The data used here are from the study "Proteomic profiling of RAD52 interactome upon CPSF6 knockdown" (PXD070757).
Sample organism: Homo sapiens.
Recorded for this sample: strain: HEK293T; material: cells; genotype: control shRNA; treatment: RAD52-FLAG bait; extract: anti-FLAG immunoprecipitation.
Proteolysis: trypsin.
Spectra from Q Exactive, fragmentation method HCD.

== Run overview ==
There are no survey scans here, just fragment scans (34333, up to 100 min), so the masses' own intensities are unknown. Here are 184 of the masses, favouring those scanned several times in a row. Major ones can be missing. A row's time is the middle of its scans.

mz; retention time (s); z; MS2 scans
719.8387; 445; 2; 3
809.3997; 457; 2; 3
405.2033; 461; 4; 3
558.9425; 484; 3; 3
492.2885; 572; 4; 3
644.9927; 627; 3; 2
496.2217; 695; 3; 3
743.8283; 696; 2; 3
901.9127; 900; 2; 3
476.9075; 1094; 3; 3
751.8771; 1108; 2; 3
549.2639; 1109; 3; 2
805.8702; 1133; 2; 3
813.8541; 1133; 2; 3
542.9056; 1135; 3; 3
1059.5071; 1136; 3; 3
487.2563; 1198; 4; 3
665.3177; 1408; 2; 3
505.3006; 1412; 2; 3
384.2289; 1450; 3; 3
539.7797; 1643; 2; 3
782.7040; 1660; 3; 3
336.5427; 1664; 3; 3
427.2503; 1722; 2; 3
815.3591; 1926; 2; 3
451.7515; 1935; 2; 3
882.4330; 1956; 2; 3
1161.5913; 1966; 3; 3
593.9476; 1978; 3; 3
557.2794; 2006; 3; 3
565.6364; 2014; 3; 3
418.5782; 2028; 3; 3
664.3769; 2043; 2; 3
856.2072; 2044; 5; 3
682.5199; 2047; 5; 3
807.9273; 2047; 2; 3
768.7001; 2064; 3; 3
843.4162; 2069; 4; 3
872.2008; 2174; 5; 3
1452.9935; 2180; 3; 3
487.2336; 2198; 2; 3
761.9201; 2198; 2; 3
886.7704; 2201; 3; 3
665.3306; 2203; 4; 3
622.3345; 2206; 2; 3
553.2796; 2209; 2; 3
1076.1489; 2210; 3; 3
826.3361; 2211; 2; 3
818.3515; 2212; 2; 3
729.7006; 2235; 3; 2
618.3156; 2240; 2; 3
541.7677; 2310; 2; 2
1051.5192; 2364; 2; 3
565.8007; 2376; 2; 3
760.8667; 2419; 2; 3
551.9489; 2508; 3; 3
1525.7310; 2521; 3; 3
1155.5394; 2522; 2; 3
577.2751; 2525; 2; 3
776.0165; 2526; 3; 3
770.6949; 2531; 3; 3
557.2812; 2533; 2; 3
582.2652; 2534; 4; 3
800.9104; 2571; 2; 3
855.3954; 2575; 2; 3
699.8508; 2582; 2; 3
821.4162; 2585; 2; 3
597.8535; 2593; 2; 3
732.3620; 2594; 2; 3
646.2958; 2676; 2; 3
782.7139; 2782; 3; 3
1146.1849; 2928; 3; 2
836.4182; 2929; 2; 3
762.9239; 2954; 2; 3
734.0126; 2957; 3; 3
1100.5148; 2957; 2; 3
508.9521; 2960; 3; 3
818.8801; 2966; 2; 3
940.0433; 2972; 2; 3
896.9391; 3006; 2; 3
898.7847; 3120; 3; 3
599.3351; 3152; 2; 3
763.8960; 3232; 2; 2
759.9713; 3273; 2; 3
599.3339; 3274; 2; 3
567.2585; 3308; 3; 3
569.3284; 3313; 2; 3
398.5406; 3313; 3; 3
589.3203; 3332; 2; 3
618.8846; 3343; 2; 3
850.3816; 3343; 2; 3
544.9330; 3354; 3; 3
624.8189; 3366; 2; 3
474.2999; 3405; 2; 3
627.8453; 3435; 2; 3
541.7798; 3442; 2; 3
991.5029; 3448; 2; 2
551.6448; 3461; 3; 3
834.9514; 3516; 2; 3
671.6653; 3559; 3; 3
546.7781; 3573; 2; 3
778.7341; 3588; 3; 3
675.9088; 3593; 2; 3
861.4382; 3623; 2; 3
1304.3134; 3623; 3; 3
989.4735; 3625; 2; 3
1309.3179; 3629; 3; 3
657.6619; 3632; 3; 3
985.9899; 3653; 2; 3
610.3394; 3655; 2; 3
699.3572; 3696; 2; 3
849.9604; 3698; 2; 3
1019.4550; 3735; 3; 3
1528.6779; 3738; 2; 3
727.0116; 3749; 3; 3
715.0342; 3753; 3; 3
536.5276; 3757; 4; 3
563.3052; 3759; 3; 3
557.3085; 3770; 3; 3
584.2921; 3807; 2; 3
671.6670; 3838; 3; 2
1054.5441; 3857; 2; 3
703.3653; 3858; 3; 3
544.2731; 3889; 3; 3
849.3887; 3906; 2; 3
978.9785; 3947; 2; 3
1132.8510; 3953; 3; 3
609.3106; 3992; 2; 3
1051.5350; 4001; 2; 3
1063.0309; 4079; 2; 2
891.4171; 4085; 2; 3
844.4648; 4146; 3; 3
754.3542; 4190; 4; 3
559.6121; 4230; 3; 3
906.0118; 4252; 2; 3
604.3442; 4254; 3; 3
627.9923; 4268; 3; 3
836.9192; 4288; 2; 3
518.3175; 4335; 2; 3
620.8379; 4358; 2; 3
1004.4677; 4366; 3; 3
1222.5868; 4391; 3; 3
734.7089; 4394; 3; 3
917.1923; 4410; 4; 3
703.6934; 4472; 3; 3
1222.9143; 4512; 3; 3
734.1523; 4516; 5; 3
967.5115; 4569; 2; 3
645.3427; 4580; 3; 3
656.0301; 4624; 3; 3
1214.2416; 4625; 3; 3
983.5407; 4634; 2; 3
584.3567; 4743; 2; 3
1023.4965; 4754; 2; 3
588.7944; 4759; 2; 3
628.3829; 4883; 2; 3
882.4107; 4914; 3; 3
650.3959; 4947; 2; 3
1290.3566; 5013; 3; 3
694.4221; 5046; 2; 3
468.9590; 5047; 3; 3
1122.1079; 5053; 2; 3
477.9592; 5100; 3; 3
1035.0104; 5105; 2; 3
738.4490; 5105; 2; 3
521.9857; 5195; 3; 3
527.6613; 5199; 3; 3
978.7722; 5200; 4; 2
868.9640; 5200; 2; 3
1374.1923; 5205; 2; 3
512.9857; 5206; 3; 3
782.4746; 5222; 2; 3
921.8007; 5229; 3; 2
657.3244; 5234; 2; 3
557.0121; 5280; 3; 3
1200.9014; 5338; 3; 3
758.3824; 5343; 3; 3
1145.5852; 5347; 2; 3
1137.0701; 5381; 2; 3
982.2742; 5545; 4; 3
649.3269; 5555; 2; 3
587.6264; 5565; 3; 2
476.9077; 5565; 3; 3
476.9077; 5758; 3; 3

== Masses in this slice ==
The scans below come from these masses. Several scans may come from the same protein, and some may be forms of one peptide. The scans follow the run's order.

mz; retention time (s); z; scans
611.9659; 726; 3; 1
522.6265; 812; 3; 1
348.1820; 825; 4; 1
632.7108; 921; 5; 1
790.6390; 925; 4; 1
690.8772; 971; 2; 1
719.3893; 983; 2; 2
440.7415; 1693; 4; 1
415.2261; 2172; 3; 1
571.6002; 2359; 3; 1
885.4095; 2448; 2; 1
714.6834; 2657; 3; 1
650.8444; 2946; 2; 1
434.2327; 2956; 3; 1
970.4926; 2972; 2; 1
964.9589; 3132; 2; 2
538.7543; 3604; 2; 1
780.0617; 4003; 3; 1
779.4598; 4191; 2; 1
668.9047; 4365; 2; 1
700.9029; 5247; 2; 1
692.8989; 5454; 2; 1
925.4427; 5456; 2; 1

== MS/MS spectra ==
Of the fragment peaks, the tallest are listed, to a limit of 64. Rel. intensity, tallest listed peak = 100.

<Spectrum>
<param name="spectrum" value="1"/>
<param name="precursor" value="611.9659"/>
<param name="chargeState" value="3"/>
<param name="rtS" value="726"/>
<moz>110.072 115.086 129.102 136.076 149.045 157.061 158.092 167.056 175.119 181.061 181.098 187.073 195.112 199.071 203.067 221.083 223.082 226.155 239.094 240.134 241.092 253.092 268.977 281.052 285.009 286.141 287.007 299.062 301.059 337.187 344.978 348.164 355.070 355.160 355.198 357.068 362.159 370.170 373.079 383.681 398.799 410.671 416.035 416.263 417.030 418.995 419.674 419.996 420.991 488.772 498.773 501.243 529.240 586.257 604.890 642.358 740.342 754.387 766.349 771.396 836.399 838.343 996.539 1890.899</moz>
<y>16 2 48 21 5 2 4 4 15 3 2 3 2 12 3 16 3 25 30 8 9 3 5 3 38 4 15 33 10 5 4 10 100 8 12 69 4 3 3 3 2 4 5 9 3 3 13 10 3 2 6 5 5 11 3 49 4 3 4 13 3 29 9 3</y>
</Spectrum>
Sequence: [Carbamidomethyl]-RGEEGHDPKEPEQLR (confidence 40%); else RGE[Carbamidomethyl]EGHDPKEPEQLR (confidence 10%); else RGEE[Carbamidomethyl]GHDPKEPEQLR (confidence 10%)
Protein: Heterogeneous nuclear ribonucleoprotein A3 (HNRNPA3, P51991), if the peptide is right
Ion assignments under the best match: imm(H) 110.072, y1-NH3 158.092, y1 175.119, int PKE-H2O 337.187, int PEQ 355.160, int PKE 355.198, b6++ 362.159, b7-H2O++ 410.671, y3 416.263, b7++ 419.674, y8++ 498.773, a4 501.243, b4 529.240, b5 586.257, y5 642.358, y6-NH3 754.387, y6 771.396, b7 838.343, y8 996.539

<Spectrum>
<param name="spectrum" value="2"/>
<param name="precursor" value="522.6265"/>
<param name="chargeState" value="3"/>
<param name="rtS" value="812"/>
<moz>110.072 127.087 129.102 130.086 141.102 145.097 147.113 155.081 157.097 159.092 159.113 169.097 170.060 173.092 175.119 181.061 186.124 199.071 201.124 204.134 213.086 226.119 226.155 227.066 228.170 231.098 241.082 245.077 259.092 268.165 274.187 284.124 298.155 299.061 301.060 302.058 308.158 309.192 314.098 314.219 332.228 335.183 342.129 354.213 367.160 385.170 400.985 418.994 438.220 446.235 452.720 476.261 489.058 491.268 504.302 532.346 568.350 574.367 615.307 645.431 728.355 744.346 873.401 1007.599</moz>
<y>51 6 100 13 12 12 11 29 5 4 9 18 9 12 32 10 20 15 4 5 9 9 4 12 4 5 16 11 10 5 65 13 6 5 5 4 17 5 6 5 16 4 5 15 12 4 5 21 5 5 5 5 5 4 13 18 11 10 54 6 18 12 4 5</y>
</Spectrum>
Sequence: EDSVKPGAHLTVK[Carbamidomethyl]K (confidence 75%)
Protein: Heterogeneous nuclear ribonucleoprotein A3 (HNRNPA3, P51991), if the peptide is right
Ion assignments: imm(H) 110.072, y1-H2O 129.102, y1-NH3 130.086, y1 147.113, int PGA 226.119, b2-H2O 227.066, b2 245.077, b3-H2O 314.098, y2-H2O 314.219, y2 332.228, int KPGA 354.213, int PGAHL 476.261, y9++ 504.302, y4 532.346, y10++ 568.350, y5 645.431, y9 1007.599

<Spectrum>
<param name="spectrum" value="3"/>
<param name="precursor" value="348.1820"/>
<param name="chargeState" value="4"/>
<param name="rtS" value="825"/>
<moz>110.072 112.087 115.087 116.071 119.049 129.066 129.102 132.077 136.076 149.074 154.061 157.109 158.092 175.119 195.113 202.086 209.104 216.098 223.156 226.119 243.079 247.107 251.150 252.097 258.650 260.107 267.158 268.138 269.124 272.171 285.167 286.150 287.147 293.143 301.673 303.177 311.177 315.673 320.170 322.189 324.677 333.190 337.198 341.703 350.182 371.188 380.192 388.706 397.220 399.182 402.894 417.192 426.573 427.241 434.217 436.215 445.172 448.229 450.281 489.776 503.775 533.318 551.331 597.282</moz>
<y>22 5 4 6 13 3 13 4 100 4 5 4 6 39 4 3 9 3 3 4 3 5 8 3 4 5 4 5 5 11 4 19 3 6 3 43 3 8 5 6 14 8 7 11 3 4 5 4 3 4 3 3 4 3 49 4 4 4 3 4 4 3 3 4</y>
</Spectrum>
Sequence: KAHLTNQYMQR (confidence 99%)
Protein: Polyadenylate-binding protein 4 (PABPC4, Q13310)
Ion assignments: imm(H) 110.072, imm(R-NH3) 112.087, imm(Y) 136.076, y1-H2O 157.109, y1-NH3 158.092, y1 175.119, int AH 209.104, int TN 216.098, int HL-CO 223.156, int HL 251.150, int MQ 260.107, y2-H2O 285.167, y2-NH3 286.150, y2 303.177, b3-NH3 320.170, int AHL 322.189, b6-NH3++ 324.677, b6++ 333.190, b3 337.198, b7-NH3++ 388.706, b7++ 397.220, y3-NH3 417.192, y3 434.217, b4 450.281, b5-H2O 533.318, b5 551.331, y4 597.282

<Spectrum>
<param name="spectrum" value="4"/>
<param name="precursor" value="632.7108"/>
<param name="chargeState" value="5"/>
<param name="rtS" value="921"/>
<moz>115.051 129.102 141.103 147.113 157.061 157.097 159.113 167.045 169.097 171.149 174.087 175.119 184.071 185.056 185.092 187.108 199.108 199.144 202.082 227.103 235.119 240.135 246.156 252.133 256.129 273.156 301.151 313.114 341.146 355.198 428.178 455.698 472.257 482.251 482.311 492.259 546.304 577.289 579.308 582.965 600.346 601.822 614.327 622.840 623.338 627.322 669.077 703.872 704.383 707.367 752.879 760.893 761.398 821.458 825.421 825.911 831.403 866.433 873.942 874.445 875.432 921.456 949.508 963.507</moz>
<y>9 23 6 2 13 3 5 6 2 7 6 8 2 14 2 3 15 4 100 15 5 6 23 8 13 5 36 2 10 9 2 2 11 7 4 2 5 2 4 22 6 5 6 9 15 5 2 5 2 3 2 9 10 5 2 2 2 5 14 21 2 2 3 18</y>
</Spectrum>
Sequence: SNVVSPTKNEDNGAPENSVEKPHEKPEAR (confidence 90%)
Protein: La-related protein 4 (LARP4, Q71RC2)
Ion assignments: int AP-CO 141.103, int SP-CO 157.097, int VS-CO 159.113, int AP 169.097, int VV-CO 171.149, a2 174.087, y1 175.119, b2-H2O 184.071, b2-NH3 185.056, int SP 185.092, int VS 187.108, int PT 199.108, int VV 199.144, b2 202.082, int PE 227.103, int PH 235.119, y2 246.156, a3 273.156, b3 301.151, int PEN 341.146, int EKP 355.198, int PENS 428.178, y4 472.257, y8++ 482.251, int EKPH 492.259, y9++ 546.304, y15+++ 582.965, y5 600.346, y10-H2O++ 601.822, y12++ 703.872, y13++ 760.893, y13++ 13C 761.398, y14++ 825.421, y15++ 873.942, y15++ 13C 874.445, y8 963.507

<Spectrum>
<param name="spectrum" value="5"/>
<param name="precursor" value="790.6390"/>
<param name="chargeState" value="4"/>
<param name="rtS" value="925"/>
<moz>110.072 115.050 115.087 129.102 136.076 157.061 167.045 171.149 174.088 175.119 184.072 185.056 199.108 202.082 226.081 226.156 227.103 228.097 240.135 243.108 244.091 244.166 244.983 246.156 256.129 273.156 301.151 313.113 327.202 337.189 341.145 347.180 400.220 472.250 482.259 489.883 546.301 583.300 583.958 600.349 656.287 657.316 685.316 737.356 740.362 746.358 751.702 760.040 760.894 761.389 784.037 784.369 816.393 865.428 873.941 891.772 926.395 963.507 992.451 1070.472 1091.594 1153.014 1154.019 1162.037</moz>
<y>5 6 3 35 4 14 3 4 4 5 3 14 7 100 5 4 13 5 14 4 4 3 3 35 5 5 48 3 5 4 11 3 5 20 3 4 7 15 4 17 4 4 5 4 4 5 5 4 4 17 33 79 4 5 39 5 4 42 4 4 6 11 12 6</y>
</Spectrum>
Same neutral mass as scan 4, at another charge and at about the same time. Shared peaks include that scan's y2, y4, y5, y8, y8++, y9++, y13++ and y15++.
Sequence: SNVVSPTKNEDNGAPENSVEKPHEKPEAR (confidence 90%)
Protein: La-related protein 4 (LARP4, Q71RC2)
Ion assignments: imm(H) 110.072, a2 174.088, y1 175.119, b2-H2O 184.072, b2-NH3 185.056, int PT 199.108, b2 202.082, int NE-H2O 226.081, int KP 226.156, int PE 227.103, int NGA 243.108, int NE 244.091, y2 246.156, a3 273.156, b3 301.151, int PTK 327.202, int PEN 341.145, b4 400.220, y4 472.250, y8++ 482.259, y9++ 546.301, y5 600.349, int PENSVE 656.287, int PTKNED 685.316, y13++ 760.894, y15-NH3++ 865.428, y15++ 873.941, y24+++ 891.772, y8 963.507, y9 1091.594

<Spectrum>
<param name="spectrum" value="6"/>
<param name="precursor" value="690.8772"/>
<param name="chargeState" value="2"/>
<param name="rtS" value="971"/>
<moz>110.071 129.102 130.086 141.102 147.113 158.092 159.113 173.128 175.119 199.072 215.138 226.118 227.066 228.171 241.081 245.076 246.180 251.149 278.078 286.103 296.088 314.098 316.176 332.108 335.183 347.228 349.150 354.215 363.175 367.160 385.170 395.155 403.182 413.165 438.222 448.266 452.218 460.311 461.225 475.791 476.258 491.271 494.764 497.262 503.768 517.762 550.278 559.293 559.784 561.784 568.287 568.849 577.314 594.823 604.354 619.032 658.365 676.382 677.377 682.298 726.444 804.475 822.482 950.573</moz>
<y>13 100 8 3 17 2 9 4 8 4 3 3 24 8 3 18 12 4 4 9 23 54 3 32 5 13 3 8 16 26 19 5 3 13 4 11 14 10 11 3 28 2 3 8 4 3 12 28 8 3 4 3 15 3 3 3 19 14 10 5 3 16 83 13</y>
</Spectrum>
Sequence: EDSVKPGAHLTVK (confidence 99%)
Protein: Heterogeneous nuclear ribonucleoprotein A3 (HNRNPA3, P51991)
Ion assignments: imm(H) 110.071, y1-H2O 129.102, y1-NH3 130.086, y1 147.113, int LT 215.138, int PGA 226.118, b2-H2O 227.066, y2-H2O 228.171, b2 245.076, y2 246.180, int HL 251.149, b3-H2O 314.098, b3 332.108, y3 347.228, y7-H2O++ 354.215, int PGAH 363.175, b4-H2O 413.165, b9-H2O++ 452.218, y4 460.311, b9++ 461.225, y9++ 475.791, int PGAHL 476.258, b10++ 517.762, b11++ 568.287, y8-H2O 804.475, y8 822.482, y9 950.573

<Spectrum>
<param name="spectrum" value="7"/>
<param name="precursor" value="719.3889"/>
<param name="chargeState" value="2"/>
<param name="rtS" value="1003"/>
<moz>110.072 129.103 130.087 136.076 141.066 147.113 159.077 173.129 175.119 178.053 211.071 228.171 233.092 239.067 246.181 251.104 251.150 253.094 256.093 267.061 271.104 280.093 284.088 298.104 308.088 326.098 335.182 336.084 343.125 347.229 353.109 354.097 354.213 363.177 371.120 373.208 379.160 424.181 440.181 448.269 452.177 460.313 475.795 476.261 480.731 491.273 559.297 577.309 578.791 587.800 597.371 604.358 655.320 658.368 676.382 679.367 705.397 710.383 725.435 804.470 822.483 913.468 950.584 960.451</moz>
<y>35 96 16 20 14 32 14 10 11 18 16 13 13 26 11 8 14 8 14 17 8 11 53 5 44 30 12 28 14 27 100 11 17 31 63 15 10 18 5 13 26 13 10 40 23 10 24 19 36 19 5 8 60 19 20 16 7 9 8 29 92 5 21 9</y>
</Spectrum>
Sequence: [Carbamidomethyl]-EDSVKPGAHLTVK (confidence 40%); else ED[Carbamidomethyl]SVKPGAHLTVK (confidence 20%); else E[Carbamidomethyl]DSVKPGAHLTVK (confidence 15%)
Protein: Heterogeneous nuclear ribonucleoprotein A3 (HNRNPA3, P51991), if the peptide is right
Ion assignments under the best match: imm(H) 110.072, y1-H2O 129.103, y1-NH3 130.087, y1 147.113, a1 159.077, y2-H2O 228.171, y2 246.181, b2-H2O 284.088, y3 347.229, y7-H2O++ 354.213, int PGAH 363.177, b3-H2O 371.120, y4 460.313, y9++ 475.795, int PGAHL 476.261, b9-H2O++ 480.731, int PGAHLT 577.309, b11-H2O++ 587.800, y5 597.371, parent-H2O++ 710.383, y7 725.435, y8-H2O 804.470, y8 822.483, y9 950.584, b9-H2O 960.451

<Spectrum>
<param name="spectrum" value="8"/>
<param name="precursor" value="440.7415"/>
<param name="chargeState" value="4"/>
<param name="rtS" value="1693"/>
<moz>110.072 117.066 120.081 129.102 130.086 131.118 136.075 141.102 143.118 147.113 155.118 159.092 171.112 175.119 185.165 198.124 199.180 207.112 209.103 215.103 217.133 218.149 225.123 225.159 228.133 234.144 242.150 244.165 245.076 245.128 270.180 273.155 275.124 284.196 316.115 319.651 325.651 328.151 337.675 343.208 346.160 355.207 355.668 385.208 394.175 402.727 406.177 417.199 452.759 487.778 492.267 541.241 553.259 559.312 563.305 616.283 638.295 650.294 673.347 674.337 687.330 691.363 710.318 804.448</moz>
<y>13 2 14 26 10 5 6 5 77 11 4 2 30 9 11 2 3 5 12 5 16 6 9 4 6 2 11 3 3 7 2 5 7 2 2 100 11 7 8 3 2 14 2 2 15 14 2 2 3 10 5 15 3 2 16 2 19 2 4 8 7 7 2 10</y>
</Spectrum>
Sequence: [Carbamidomethyl]-SKVDEAVAVLQAHHAK (confidence 65%); else SK[Carbamidomethyl]VDEAVAVLQAHHAK (confidence 5%)
Protein: Polyadenylate-binding protein 4 (PABPC4, Q13310), if the peptide is right
Ion assignments under the best match: imm(H) 110.072, a1 117.066, y1-H2O 129.102, y1-NH3 130.086, y1 147.113, y2 218.149, int AVA 242.150, int VAV 270.180, b2 273.155, int AVL 284.196, int DEA 316.115, y6-NH3++ 337.675, int AHH 346.160, y3 355.207, y7++ 402.727, int AHHA 417.199, y9++ 487.778, y4 492.267, y5 563.305, y6-NH3 674.337, b6 687.330, y6 691.363, y7 804.448

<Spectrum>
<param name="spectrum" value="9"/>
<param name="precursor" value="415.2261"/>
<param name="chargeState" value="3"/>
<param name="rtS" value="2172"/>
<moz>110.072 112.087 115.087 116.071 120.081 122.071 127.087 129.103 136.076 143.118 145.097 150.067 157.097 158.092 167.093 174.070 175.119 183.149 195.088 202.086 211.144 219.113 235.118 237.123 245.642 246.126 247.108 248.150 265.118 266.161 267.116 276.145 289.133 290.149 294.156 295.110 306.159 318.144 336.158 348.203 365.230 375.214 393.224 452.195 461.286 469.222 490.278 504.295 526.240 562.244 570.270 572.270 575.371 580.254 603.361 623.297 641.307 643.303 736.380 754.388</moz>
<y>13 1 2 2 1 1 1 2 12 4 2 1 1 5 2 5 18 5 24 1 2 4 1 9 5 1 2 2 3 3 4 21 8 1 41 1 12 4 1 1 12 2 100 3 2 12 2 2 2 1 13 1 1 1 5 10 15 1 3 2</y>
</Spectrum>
Sequence: HGVVPLATYMR (confidence 99%)
Protein: Large ribosomal subunit protein eL21 (RPL21, P46778)
Ion assignments: imm(H) 110.072, imm(R-NH3) 112.087, int GV-CO 129.103, imm(Y) 136.076, int GV 157.097, y1-NH3 158.092, a2 167.093, y1 175.119, int PL-CO 183.149, b2 195.088, int PL 211.144, y3++ 235.118, int TY-CO 237.123, b5++ 245.642, int TY-H2O 247.108, int TY 265.118, a3 266.161, int YM-CO 267.116, b3-H2O 276.145, y2-NH3 289.133, b3 294.156, int YM 295.110, y2 306.159, int ATY-H2O 318.144, int ATY 336.158, a4 365.230, b4-H2O 375.214, b4 393.224, y3-NH3 452.195, y3 469.222, b5 490.278, y4 570.270, b6 603.361, y5-H2O 623.297, y5 641.307, y6-H2O 736.380, y6 754.388

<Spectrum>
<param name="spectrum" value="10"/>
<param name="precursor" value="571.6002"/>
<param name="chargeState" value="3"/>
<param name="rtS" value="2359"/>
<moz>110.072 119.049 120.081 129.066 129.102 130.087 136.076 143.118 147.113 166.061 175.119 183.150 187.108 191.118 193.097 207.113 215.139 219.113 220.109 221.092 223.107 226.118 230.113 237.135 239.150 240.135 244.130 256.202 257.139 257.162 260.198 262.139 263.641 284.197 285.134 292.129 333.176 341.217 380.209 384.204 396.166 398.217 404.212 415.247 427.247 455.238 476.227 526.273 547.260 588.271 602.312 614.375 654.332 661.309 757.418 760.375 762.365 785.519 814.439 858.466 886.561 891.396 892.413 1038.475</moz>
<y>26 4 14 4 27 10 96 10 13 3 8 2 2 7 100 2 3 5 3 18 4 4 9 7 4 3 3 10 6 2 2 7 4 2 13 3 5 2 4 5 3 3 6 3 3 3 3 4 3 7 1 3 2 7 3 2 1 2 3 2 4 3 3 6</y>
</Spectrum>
Sequence: GYAFVHFETQEAADK (confidence 99%)
Protein: Polyadenylate-binding protein 4 (PABPC4, Q13310)
Ion assignments: imm(H) 110.072, imm(F) 120.081, y1-H2O 129.102, y1-NH3 130.087, imm(Y) 136.076, y1 147.113, int AF-CO 191.118, a2 193.097, int AF 219.113, b2 221.092, int TQ 230.113, int VH 237.135, y2-H2O 244.130, int HF-CO 257.139, y2 262.139, int HF 285.134, b3 292.129, y3 333.176, int FVH 384.204, y4 404.212, int AFVH 455.238, b8++ 476.227, y10++ 588.271, y6 661.309, y7 762.365, y8 891.396, y9 1038.475

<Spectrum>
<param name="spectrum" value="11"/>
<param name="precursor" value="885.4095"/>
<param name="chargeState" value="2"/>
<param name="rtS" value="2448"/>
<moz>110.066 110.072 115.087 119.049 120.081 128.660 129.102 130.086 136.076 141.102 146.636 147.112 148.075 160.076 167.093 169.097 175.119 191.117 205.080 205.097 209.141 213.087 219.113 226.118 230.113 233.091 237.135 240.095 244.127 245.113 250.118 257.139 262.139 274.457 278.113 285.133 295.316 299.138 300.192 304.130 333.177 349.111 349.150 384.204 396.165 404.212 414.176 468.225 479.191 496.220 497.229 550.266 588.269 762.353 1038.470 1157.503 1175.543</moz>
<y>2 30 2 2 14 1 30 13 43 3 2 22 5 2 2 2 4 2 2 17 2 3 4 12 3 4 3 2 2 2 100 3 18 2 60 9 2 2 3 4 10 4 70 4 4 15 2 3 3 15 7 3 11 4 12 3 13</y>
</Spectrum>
Compared with scan 10, this peptide measures about 57.03 Da heavier. Shared peaks include that scan's y1, y2, y3, y4, y7, y9 and y10++. Moved by the same mass: that scan's b2 to 278.113, b3 to 349.150.
Sequence: [Carbamidomethyl]-GYAFVHFETQEAADK (confidence 75%)
Protein: Polyadenylate-binding protein 4 (PABPC4, Q13310), if the peptide is right
Ion assignments: imm(H) 110.072, imm(F) 120.081, y1-H2O 129.102, y1-NH3 130.086, imm(Y) 136.076, y1 147.112, int AF-CO 191.117, int VH-CO 209.141, int AF 219.113, int TQ 230.113, int VH 237.135, y2-H2O 244.127, y2-NH3 245.113, a2 250.118, int HF-CO 257.139, y2 262.139, b2 278.113, int HF 285.133, y3 333.177, b3 349.150, int FVH 384.204, int HFE-H2O 396.165, y4 404.212, int HFE 414.176, a4 468.225, b4 496.220, y10++ 588.269, y7 762.353, y9 1038.470, y10 1175.543

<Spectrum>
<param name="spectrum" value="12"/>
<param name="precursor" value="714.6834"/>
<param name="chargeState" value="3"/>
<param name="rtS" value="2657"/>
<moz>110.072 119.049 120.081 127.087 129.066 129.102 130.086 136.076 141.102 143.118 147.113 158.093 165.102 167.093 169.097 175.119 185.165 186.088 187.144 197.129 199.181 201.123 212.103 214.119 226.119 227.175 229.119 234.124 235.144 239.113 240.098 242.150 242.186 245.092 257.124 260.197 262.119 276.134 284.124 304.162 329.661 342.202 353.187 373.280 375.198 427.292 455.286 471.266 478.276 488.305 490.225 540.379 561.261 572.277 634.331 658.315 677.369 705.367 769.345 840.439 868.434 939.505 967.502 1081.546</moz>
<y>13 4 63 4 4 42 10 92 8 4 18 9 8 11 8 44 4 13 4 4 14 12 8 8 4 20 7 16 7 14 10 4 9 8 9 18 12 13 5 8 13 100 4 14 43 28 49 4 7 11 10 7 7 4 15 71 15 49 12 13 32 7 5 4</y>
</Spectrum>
Sequence: [Carbamidomethyl]-RSLGYAYVNFQQPADAER (confidence 70%)
Protein: Polyadenylate-binding protein 4 (PABPC4, Q13310) (or a close relative), if the peptide is right
Ion assignments: imm(F) 120.081, imm(Y) 136.076, int PA-CO 141.102, y1-NH3 158.093, int PA 169.097, y1 175.119, int SL 201.123, int VN 214.119, int QP 226.119, int NF-CO 234.124, int QQ 257.124, int NF 262.119, int FQ 276.134, int PAD 284.124, y2 304.162, y6++ 329.661, b6++ 353.187, y3 375.198, b4 471.266, y4 490.225, y5 561.261, b5 634.331, y6 658.315, a6 677.369, b6 705.367, y7-NH3 769.345, a7 840.439, b7 868.434, a8 939.505, b8 967.502, b9 1081.546

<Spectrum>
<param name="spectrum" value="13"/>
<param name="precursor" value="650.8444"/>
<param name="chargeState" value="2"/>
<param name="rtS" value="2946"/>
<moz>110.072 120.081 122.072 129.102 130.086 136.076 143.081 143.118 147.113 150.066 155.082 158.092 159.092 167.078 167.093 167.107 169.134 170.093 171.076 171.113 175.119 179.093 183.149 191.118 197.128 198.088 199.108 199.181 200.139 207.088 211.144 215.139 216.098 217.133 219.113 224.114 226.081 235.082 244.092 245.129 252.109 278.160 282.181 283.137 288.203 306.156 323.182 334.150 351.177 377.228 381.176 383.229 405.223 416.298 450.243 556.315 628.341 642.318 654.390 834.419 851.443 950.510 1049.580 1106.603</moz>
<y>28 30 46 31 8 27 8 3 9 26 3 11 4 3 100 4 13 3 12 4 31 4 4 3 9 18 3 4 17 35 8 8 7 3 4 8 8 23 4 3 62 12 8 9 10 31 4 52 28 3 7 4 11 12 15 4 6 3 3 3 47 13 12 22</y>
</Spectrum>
Compared with scan 9, this peptide measures about 57.02 Da heavier. The peaks in common include scan 9's y1 and y2. Shifted by that mass: that scan's b2 to 252.109, b3 to 351.177, b4 to 450.243.
Sequence: [Carbamidomethyl]-HGVVPLATYMR (confidence 50%); else H[Carbamidomethyl]GVVPLATYMR (confidence 35%)
Protein: Large ribosomal subunit protein eL21 (RPL21, P46778)
Ion assignments under the best match: imm(H) 110.072, imm(Y) 136.076, y1-NH3 158.092, a1 167.093, int VP-CO 169.134, y1 175.119, int PL-CO 183.149, int VP 197.128, int PL 211.144, a2 224.114, b2 252.109, int PLA 282.181, y2 306.156, a3 323.182, b3 351.177, int PLAT 383.229, b4 450.243, y7-NH3 834.419, y7 851.443, y8 950.510, y9 1049.580, y10 1106.603

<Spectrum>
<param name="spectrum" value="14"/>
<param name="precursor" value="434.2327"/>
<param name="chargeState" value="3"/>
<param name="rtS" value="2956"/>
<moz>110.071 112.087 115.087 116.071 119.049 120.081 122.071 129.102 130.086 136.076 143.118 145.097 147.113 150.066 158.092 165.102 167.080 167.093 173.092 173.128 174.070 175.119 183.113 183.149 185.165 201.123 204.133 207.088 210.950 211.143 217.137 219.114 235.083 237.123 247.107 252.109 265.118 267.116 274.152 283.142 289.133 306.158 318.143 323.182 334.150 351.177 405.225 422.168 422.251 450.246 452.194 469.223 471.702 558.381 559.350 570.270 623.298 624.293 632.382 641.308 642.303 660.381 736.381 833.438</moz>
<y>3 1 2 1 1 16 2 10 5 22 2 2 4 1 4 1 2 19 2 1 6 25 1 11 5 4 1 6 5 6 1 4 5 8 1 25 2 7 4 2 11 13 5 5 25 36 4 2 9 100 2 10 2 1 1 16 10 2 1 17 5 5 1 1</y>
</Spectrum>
Compared with scan 9, this peptide measures about 57.02 Da heavier. Shared peaks include scan 9's y1, y2, y3, y4 and y5. Shifted by that mass, divided by the ion's charge: that scan's b2 to 252.109, b3 to 351.177, b4 to 450.246, b5++ to 274.152, b6 to 660.381.
Sequence: [Carbamidomethyl]-HGVVPLATYMR (confidence 65%); else H[Carbamidomethyl]GVVPLATYMR (confidence 10%)
Protein: Large ribosomal subunit protein eL21 (RPL21, P46778), if the peptide is right
Ion assignments under the best match: imm(H) 110.071, imm(R-NH3) 112.087, imm(Y) 136.076, int AT-CO 145.097, y1-NH3 158.092, a1 167.093, int AT 173.092, y1 175.119, int PL-CO 183.149, int PL 211.143, int TY-CO 237.123, int TY-H2O 247.107, b2 252.109, int TY 265.118, b5++ 274.152, y2-NH3 289.133, y2 306.158, a3 323.182, b3 351.177, a4 422.251, b4 450.246, y3-NH3 452.194, y3 469.223, y4 570.270, y5-H2O 623.298, y5 641.308, b6 660.381, y6-H2O 736.381, y7-H2O 833.438

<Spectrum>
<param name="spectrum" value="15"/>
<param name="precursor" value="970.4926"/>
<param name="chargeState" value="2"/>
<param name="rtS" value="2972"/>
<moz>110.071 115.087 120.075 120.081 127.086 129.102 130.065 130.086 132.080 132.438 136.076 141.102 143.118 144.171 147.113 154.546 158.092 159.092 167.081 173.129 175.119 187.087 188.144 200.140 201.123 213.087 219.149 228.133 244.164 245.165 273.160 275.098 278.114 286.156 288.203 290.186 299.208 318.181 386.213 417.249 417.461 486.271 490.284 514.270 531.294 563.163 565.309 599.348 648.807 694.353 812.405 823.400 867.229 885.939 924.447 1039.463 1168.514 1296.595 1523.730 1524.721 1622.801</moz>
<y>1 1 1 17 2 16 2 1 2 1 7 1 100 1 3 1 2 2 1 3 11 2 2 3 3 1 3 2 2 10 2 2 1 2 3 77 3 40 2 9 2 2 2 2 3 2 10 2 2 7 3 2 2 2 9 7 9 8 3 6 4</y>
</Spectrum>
Sequence: [Carbamidomethyl]-IFVGGIKEDTEEYNLR (confidence 75%)
Protein: Heterogeneous nuclear ribonucleoprotein A3 (HNRNPA3, P51991), if the peptide is right
Ion assignments: imm(F) 120.081, imm(Y) 136.076, a1 143.118, y1-NH3 158.092, y1 175.119, int NL-CO 200.140, int NL 228.133, int YN 278.114, y2 288.203, a2 290.186, int GIK 299.208, b2 318.181, b3 417.249, b5 531.294, y4 565.309, y10++ 648.807, y5 694.353, y6 823.400, y7 924.447, y8 1039.463, y9 1168.514, y10 1296.595, y13 1523.730, y14 1622.801

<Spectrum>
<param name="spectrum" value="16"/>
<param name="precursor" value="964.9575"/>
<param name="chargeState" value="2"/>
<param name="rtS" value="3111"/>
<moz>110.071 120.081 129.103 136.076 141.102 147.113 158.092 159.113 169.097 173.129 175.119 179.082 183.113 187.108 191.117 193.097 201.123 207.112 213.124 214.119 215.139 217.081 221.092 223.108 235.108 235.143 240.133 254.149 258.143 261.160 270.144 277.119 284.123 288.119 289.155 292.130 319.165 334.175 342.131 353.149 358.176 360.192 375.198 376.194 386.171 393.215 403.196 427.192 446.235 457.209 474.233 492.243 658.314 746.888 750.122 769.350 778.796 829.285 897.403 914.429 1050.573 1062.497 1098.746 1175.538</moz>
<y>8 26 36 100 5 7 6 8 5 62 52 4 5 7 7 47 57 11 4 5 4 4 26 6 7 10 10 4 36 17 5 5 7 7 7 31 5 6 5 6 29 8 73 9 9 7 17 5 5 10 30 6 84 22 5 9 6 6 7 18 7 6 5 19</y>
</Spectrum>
Sequence: SLGYAYVNFQQPADAER (confidence 99%)
Protein: Polyadenylate-binding protein 4 (PABPC4, Q13310) (or a close relative)
Ion assignments: imm(F) 120.081, imm(Y) 136.076, int PA-CO 141.102, y1-NH3 158.092, int PA 169.097, a2 173.129, y1 175.119, b2-H2O 183.113, int GY-CO 193.097, b2 201.123, int YA-CO 207.112, int VN 214.119, int GY 221.092, int YA 235.108, b3-H2O 240.133, b3 258.143, int PAD 284.123, int GYA 292.130, int LGY 334.175, y3 375.198, b4-H2O 403.196, b5-H2O 474.233, b5 492.243, y6 658.314, y7-NH3 769.350, y8-NH3 897.403, y8 914.429, y10 1175.538

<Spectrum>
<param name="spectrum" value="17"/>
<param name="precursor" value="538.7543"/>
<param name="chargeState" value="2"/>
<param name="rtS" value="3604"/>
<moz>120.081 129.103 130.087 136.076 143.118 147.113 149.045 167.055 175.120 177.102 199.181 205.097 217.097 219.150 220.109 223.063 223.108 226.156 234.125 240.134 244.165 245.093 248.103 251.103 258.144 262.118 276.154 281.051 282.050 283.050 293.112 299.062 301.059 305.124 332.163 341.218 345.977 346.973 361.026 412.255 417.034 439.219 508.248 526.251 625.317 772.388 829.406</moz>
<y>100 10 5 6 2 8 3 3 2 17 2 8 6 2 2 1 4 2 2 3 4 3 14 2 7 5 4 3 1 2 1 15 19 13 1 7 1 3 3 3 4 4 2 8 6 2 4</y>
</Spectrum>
Sequence: [Carbamyl]-GFGFVSYEK (confidence 85%)
Protein: Polyadenylate-binding protein 4 (PABPC4, Q13310)
Ion assignments: imm(F) 120.081, y1-H2O 129.103, y1-NH3 130.087, imm(Y) 136.076, y1 147.113, int FG-CO 177.102, int FG 205.097, a2 220.109, int SY-CO 223.108, b2 248.103, int SY 251.103, y2-H2O 258.144, y2 276.154, int YE 293.112, b3 305.124, y3 439.219, y4 526.251, y5 625.317, y6 772.388, y7 829.406

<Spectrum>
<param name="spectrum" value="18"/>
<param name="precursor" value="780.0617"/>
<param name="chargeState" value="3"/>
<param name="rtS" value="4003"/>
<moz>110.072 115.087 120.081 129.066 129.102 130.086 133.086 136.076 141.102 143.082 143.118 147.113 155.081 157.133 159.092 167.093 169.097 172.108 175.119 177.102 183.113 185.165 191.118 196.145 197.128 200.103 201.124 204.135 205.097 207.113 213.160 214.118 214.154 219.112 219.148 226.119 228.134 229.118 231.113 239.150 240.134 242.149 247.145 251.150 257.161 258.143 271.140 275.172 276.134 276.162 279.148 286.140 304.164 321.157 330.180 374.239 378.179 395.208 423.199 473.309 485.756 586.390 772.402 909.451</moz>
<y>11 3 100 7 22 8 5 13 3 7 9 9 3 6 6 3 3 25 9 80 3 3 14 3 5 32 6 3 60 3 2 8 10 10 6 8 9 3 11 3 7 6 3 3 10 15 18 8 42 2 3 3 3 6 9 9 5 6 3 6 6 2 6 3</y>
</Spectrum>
Sequence: no confident match

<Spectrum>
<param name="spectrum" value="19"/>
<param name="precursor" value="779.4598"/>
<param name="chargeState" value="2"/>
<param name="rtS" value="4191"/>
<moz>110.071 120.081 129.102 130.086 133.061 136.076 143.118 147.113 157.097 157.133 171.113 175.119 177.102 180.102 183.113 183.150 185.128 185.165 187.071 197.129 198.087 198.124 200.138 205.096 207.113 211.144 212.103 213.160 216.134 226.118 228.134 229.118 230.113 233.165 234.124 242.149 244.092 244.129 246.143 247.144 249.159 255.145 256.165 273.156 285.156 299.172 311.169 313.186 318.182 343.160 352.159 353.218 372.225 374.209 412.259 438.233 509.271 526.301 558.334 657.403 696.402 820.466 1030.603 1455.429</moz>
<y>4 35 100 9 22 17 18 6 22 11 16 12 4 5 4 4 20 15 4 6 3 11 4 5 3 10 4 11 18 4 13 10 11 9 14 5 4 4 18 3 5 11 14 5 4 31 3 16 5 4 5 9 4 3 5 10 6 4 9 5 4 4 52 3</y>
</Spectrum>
Sequence: [Carbamyl]-IVGSKPLYVALAQR (confidence 90%)
Protein: Polyadenylate-binding protein 4 (PABPC4, Q13310)
Ion assignments: a1 129.102, imm(Y) 136.076, b1 157.097, y1 175.119, int VGS-H2O 226.118, int VGS 244.129, int GSK-H2O 255.145, b2 256.165, int GSK 273.156, b3 313.186, int VGSK 372.225, int PLY 374.209, y5 558.334, y6 657.403, y7 820.466, y9 1030.603

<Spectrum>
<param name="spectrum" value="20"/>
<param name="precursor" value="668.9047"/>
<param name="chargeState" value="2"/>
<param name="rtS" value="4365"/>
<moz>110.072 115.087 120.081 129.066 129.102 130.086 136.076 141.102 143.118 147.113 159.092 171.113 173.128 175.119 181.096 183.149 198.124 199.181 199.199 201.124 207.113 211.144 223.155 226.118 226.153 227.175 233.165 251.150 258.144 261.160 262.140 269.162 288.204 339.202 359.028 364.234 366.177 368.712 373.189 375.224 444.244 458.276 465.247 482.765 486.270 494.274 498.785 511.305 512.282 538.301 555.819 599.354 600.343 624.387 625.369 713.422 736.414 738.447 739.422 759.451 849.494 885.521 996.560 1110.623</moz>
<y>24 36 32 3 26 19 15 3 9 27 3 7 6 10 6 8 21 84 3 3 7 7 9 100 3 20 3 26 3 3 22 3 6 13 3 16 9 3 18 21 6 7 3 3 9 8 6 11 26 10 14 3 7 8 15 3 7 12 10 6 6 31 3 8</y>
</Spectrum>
Sequence: LLPQFLLHLDK (confidence 99%)
Protein: Carnosine N-methyltransferase (CARNMT1, Q8N4J0)
Ion assignments: imm(H) 110.072, imm(F) 120.081, y1-H2O 129.102, y1-NH3 130.086, y1 147.113, int LP-CO 183.149, int PQ-CO 198.124, a2 199.181, int LP 211.144, int LH-CO 223.155, int PQ 226.118, b2 227.175, int FL-CO 233.165, int LH 251.150, int FL 261.160, y2 262.140, int LPQ 339.202, int LLH 364.234, int HLD 366.177, int PQF 373.189, y3 375.224, int LPQF 486.270, y4-H2O 494.274, y8-NH3++ 498.785, int FLLH 511.305, y4 512.282, y9++ 555.819, b5 599.354, y5 625.369, int PQFLLH 736.414, y6 738.447, y7 885.521, y8-NH3 996.560, y9 1110.623

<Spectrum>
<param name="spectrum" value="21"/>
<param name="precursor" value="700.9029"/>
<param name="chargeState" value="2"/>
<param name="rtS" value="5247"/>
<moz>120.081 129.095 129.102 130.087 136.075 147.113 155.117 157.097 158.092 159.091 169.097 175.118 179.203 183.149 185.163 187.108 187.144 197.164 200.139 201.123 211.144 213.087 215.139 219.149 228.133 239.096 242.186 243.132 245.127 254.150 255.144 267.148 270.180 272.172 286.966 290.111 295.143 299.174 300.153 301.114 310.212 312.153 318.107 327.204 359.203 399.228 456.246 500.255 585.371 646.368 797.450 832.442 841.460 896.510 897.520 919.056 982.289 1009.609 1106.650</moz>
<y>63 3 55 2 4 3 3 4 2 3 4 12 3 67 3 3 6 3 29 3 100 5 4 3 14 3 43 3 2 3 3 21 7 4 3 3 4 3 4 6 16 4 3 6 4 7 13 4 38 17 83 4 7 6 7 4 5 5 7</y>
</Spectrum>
Sequence: FFPLVPDLLSPR (confidence 99%)
Protein: Methyltransferase HEMK2 (HEMK2, Q9Y5N5)
Ion assignments: imm(F) 120.081, y1-NH3 158.092, y1 175.118, y2-NH3 255.144, a2 267.148, y2 272.172, b2 295.143, int PLV 310.212, int VPD 312.153, y3 359.203, y7++ 399.228, y5 585.371, y7 797.450, y8 896.510, y9 1009.609, y10 1106.650

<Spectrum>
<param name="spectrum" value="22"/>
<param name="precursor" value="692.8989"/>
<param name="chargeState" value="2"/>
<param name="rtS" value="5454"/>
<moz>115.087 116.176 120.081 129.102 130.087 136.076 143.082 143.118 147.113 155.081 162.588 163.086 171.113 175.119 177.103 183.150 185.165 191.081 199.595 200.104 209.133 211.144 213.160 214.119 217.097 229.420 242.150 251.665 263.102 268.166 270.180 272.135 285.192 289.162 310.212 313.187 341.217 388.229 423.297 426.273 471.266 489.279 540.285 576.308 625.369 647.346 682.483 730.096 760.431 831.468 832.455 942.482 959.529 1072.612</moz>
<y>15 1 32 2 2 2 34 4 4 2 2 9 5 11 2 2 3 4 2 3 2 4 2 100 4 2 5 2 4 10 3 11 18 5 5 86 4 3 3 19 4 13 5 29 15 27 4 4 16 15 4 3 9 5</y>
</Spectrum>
Sequence: VAAAITKNNDLVR (confidence 90%)
Protein: Tropomodulin-2 (TMOD2, Q9NZR1)
Ion assignments: a2 143.118, b2 171.113, y1 175.119, int AAA 214.119, b3 242.150, a4 285.192, b4 313.187, b5 426.273, y8-H2O++ 471.266, y8 959.529, y9 1072.612

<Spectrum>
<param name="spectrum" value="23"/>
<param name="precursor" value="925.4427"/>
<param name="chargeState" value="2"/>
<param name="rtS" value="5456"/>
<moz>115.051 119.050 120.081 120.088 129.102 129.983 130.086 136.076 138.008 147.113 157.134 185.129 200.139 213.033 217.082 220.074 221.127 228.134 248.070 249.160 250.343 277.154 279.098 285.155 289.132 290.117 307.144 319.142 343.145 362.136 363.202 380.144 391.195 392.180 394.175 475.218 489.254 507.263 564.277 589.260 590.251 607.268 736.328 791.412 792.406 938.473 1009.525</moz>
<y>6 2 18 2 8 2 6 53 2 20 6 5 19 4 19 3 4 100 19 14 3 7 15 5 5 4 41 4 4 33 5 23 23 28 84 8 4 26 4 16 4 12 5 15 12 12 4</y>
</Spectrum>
Sequence: [Carbamyl]-ALYDTFSAFGNILSC[Carbamidomethyl]K (confidence 90%)
Protein: Polyadenylate-binding protein 4 (PABPC4, Q13310) (or a close relative)
Ion assignments: b1 115.051, imm(F) 120.081, y1-H2O 129.102, y1-NH3 130.086, imm(Y) 136.076, y1 147.113, a2 200.139, int DT 217.082, int SC[Carbamidomethyl]-CO 220.074, b2 228.134, int SC[Carbamidomethyl] 248.070, int LY-CO 249.160, int LY 277.154, int YD 279.098, int GNI 285.155, y2-H2O 289.132, y2-NH3 290.117, y2 307.144, int FGN 319.142, int YDT-H2O 362.136, a3 363.202, int YDT 380.144, b3 391.195, int LYD 392.180, y3 394.175, y4-H2O 489.254, y4 507.263, b5-H2O 589.260, b5 607.268, b6-H2O 736.328, y7 791.412, y8 938.473, y9 1009.525

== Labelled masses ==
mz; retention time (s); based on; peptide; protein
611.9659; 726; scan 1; [Carbamidomethyl]-RGEEGHDPKEPEQLR (only a guess); HNRNPA3, if the peptide is right
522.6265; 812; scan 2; EDSVKPGAHLTVK[Carbamidomethyl]K (uncertain); HNRNPA3, if the peptide is right
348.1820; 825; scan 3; KAHLTNQYMQR; PABPC4
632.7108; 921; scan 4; SNVVSPTKNEDNGAPENSVEKPHEKPEAR; LARP4
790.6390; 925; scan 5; SNVVSPTKNEDNGAPENSVEKPHEKPEAR; LARP4
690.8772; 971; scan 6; EDSVKPGAHLTVK; HNRNPA3
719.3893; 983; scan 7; [Carbamidomethyl]-EDSVKPGAHLTVK (only a guess); HNRNPA3, if the peptide is right
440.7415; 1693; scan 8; [Carbamidomethyl]-SKVDEAVAVLQAHHAK (uncertain); PABPC4, if the peptide is right
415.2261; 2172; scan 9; HGVVPLATYMR; RPL21
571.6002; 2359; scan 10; GYAFVHFETQEAADK; PABPC4
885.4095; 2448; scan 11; [Carbamidomethyl]-GYAFVHFETQEAADK (uncertain); PABPC4, if the peptide is right
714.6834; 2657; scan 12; [Carbamidomethyl]-RSLGYAYVNFQQPADAER (uncertain); PABPC4 (or a close relative), if the peptide is right
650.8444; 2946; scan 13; [Carbamidomethyl]-HGVVPLATYMR (site uncertain); RPL21
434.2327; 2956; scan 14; [Carbamidomethyl]-HGVVPLATYMR (uncertain); RPL21, if the peptide is right
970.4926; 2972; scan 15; [Carbamidomethyl]-IFVGGIKEDTEEYNLR (uncertain); HNRNPA3, if the peptide is right
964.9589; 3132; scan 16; SLGYAYVNFQQPADAER; PABPC4 (or a close relative)
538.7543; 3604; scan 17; [Carbamyl]-GFGFVSYEK; PABPC4
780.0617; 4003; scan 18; unlabelled; -
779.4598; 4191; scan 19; [Carbamyl]-IVGSKPLYVALAQR; PABPC4
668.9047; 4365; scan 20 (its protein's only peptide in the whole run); LLPQFLLHLDK; CARNMT1 (rests on one peptide)
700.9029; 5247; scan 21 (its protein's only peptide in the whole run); FFPLVPDLLSPR; HEMK2 (rests on one peptide)
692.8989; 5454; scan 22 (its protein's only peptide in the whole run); VAAAITKNNDLVR; TMOD2 (rests on one peptide)
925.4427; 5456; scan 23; [Carbamyl]-ALYDTFSAFGNILSC[Carbamidomethyl]K; PABPC4 (or a close relative)

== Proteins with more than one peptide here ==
- Scans 3, 10, 16, 17, 19 and 23: 6 peptides of Polyadenylate-binding protein 4 (PABPC4, Q13310). These scans cover residues 51-67, 114-129, 139-153, 232-240, 357-370 and 375-385 of its 644 residues. 2 of the peptides could also come from a close relative. Scans 8, 11 and 12 may belong here too.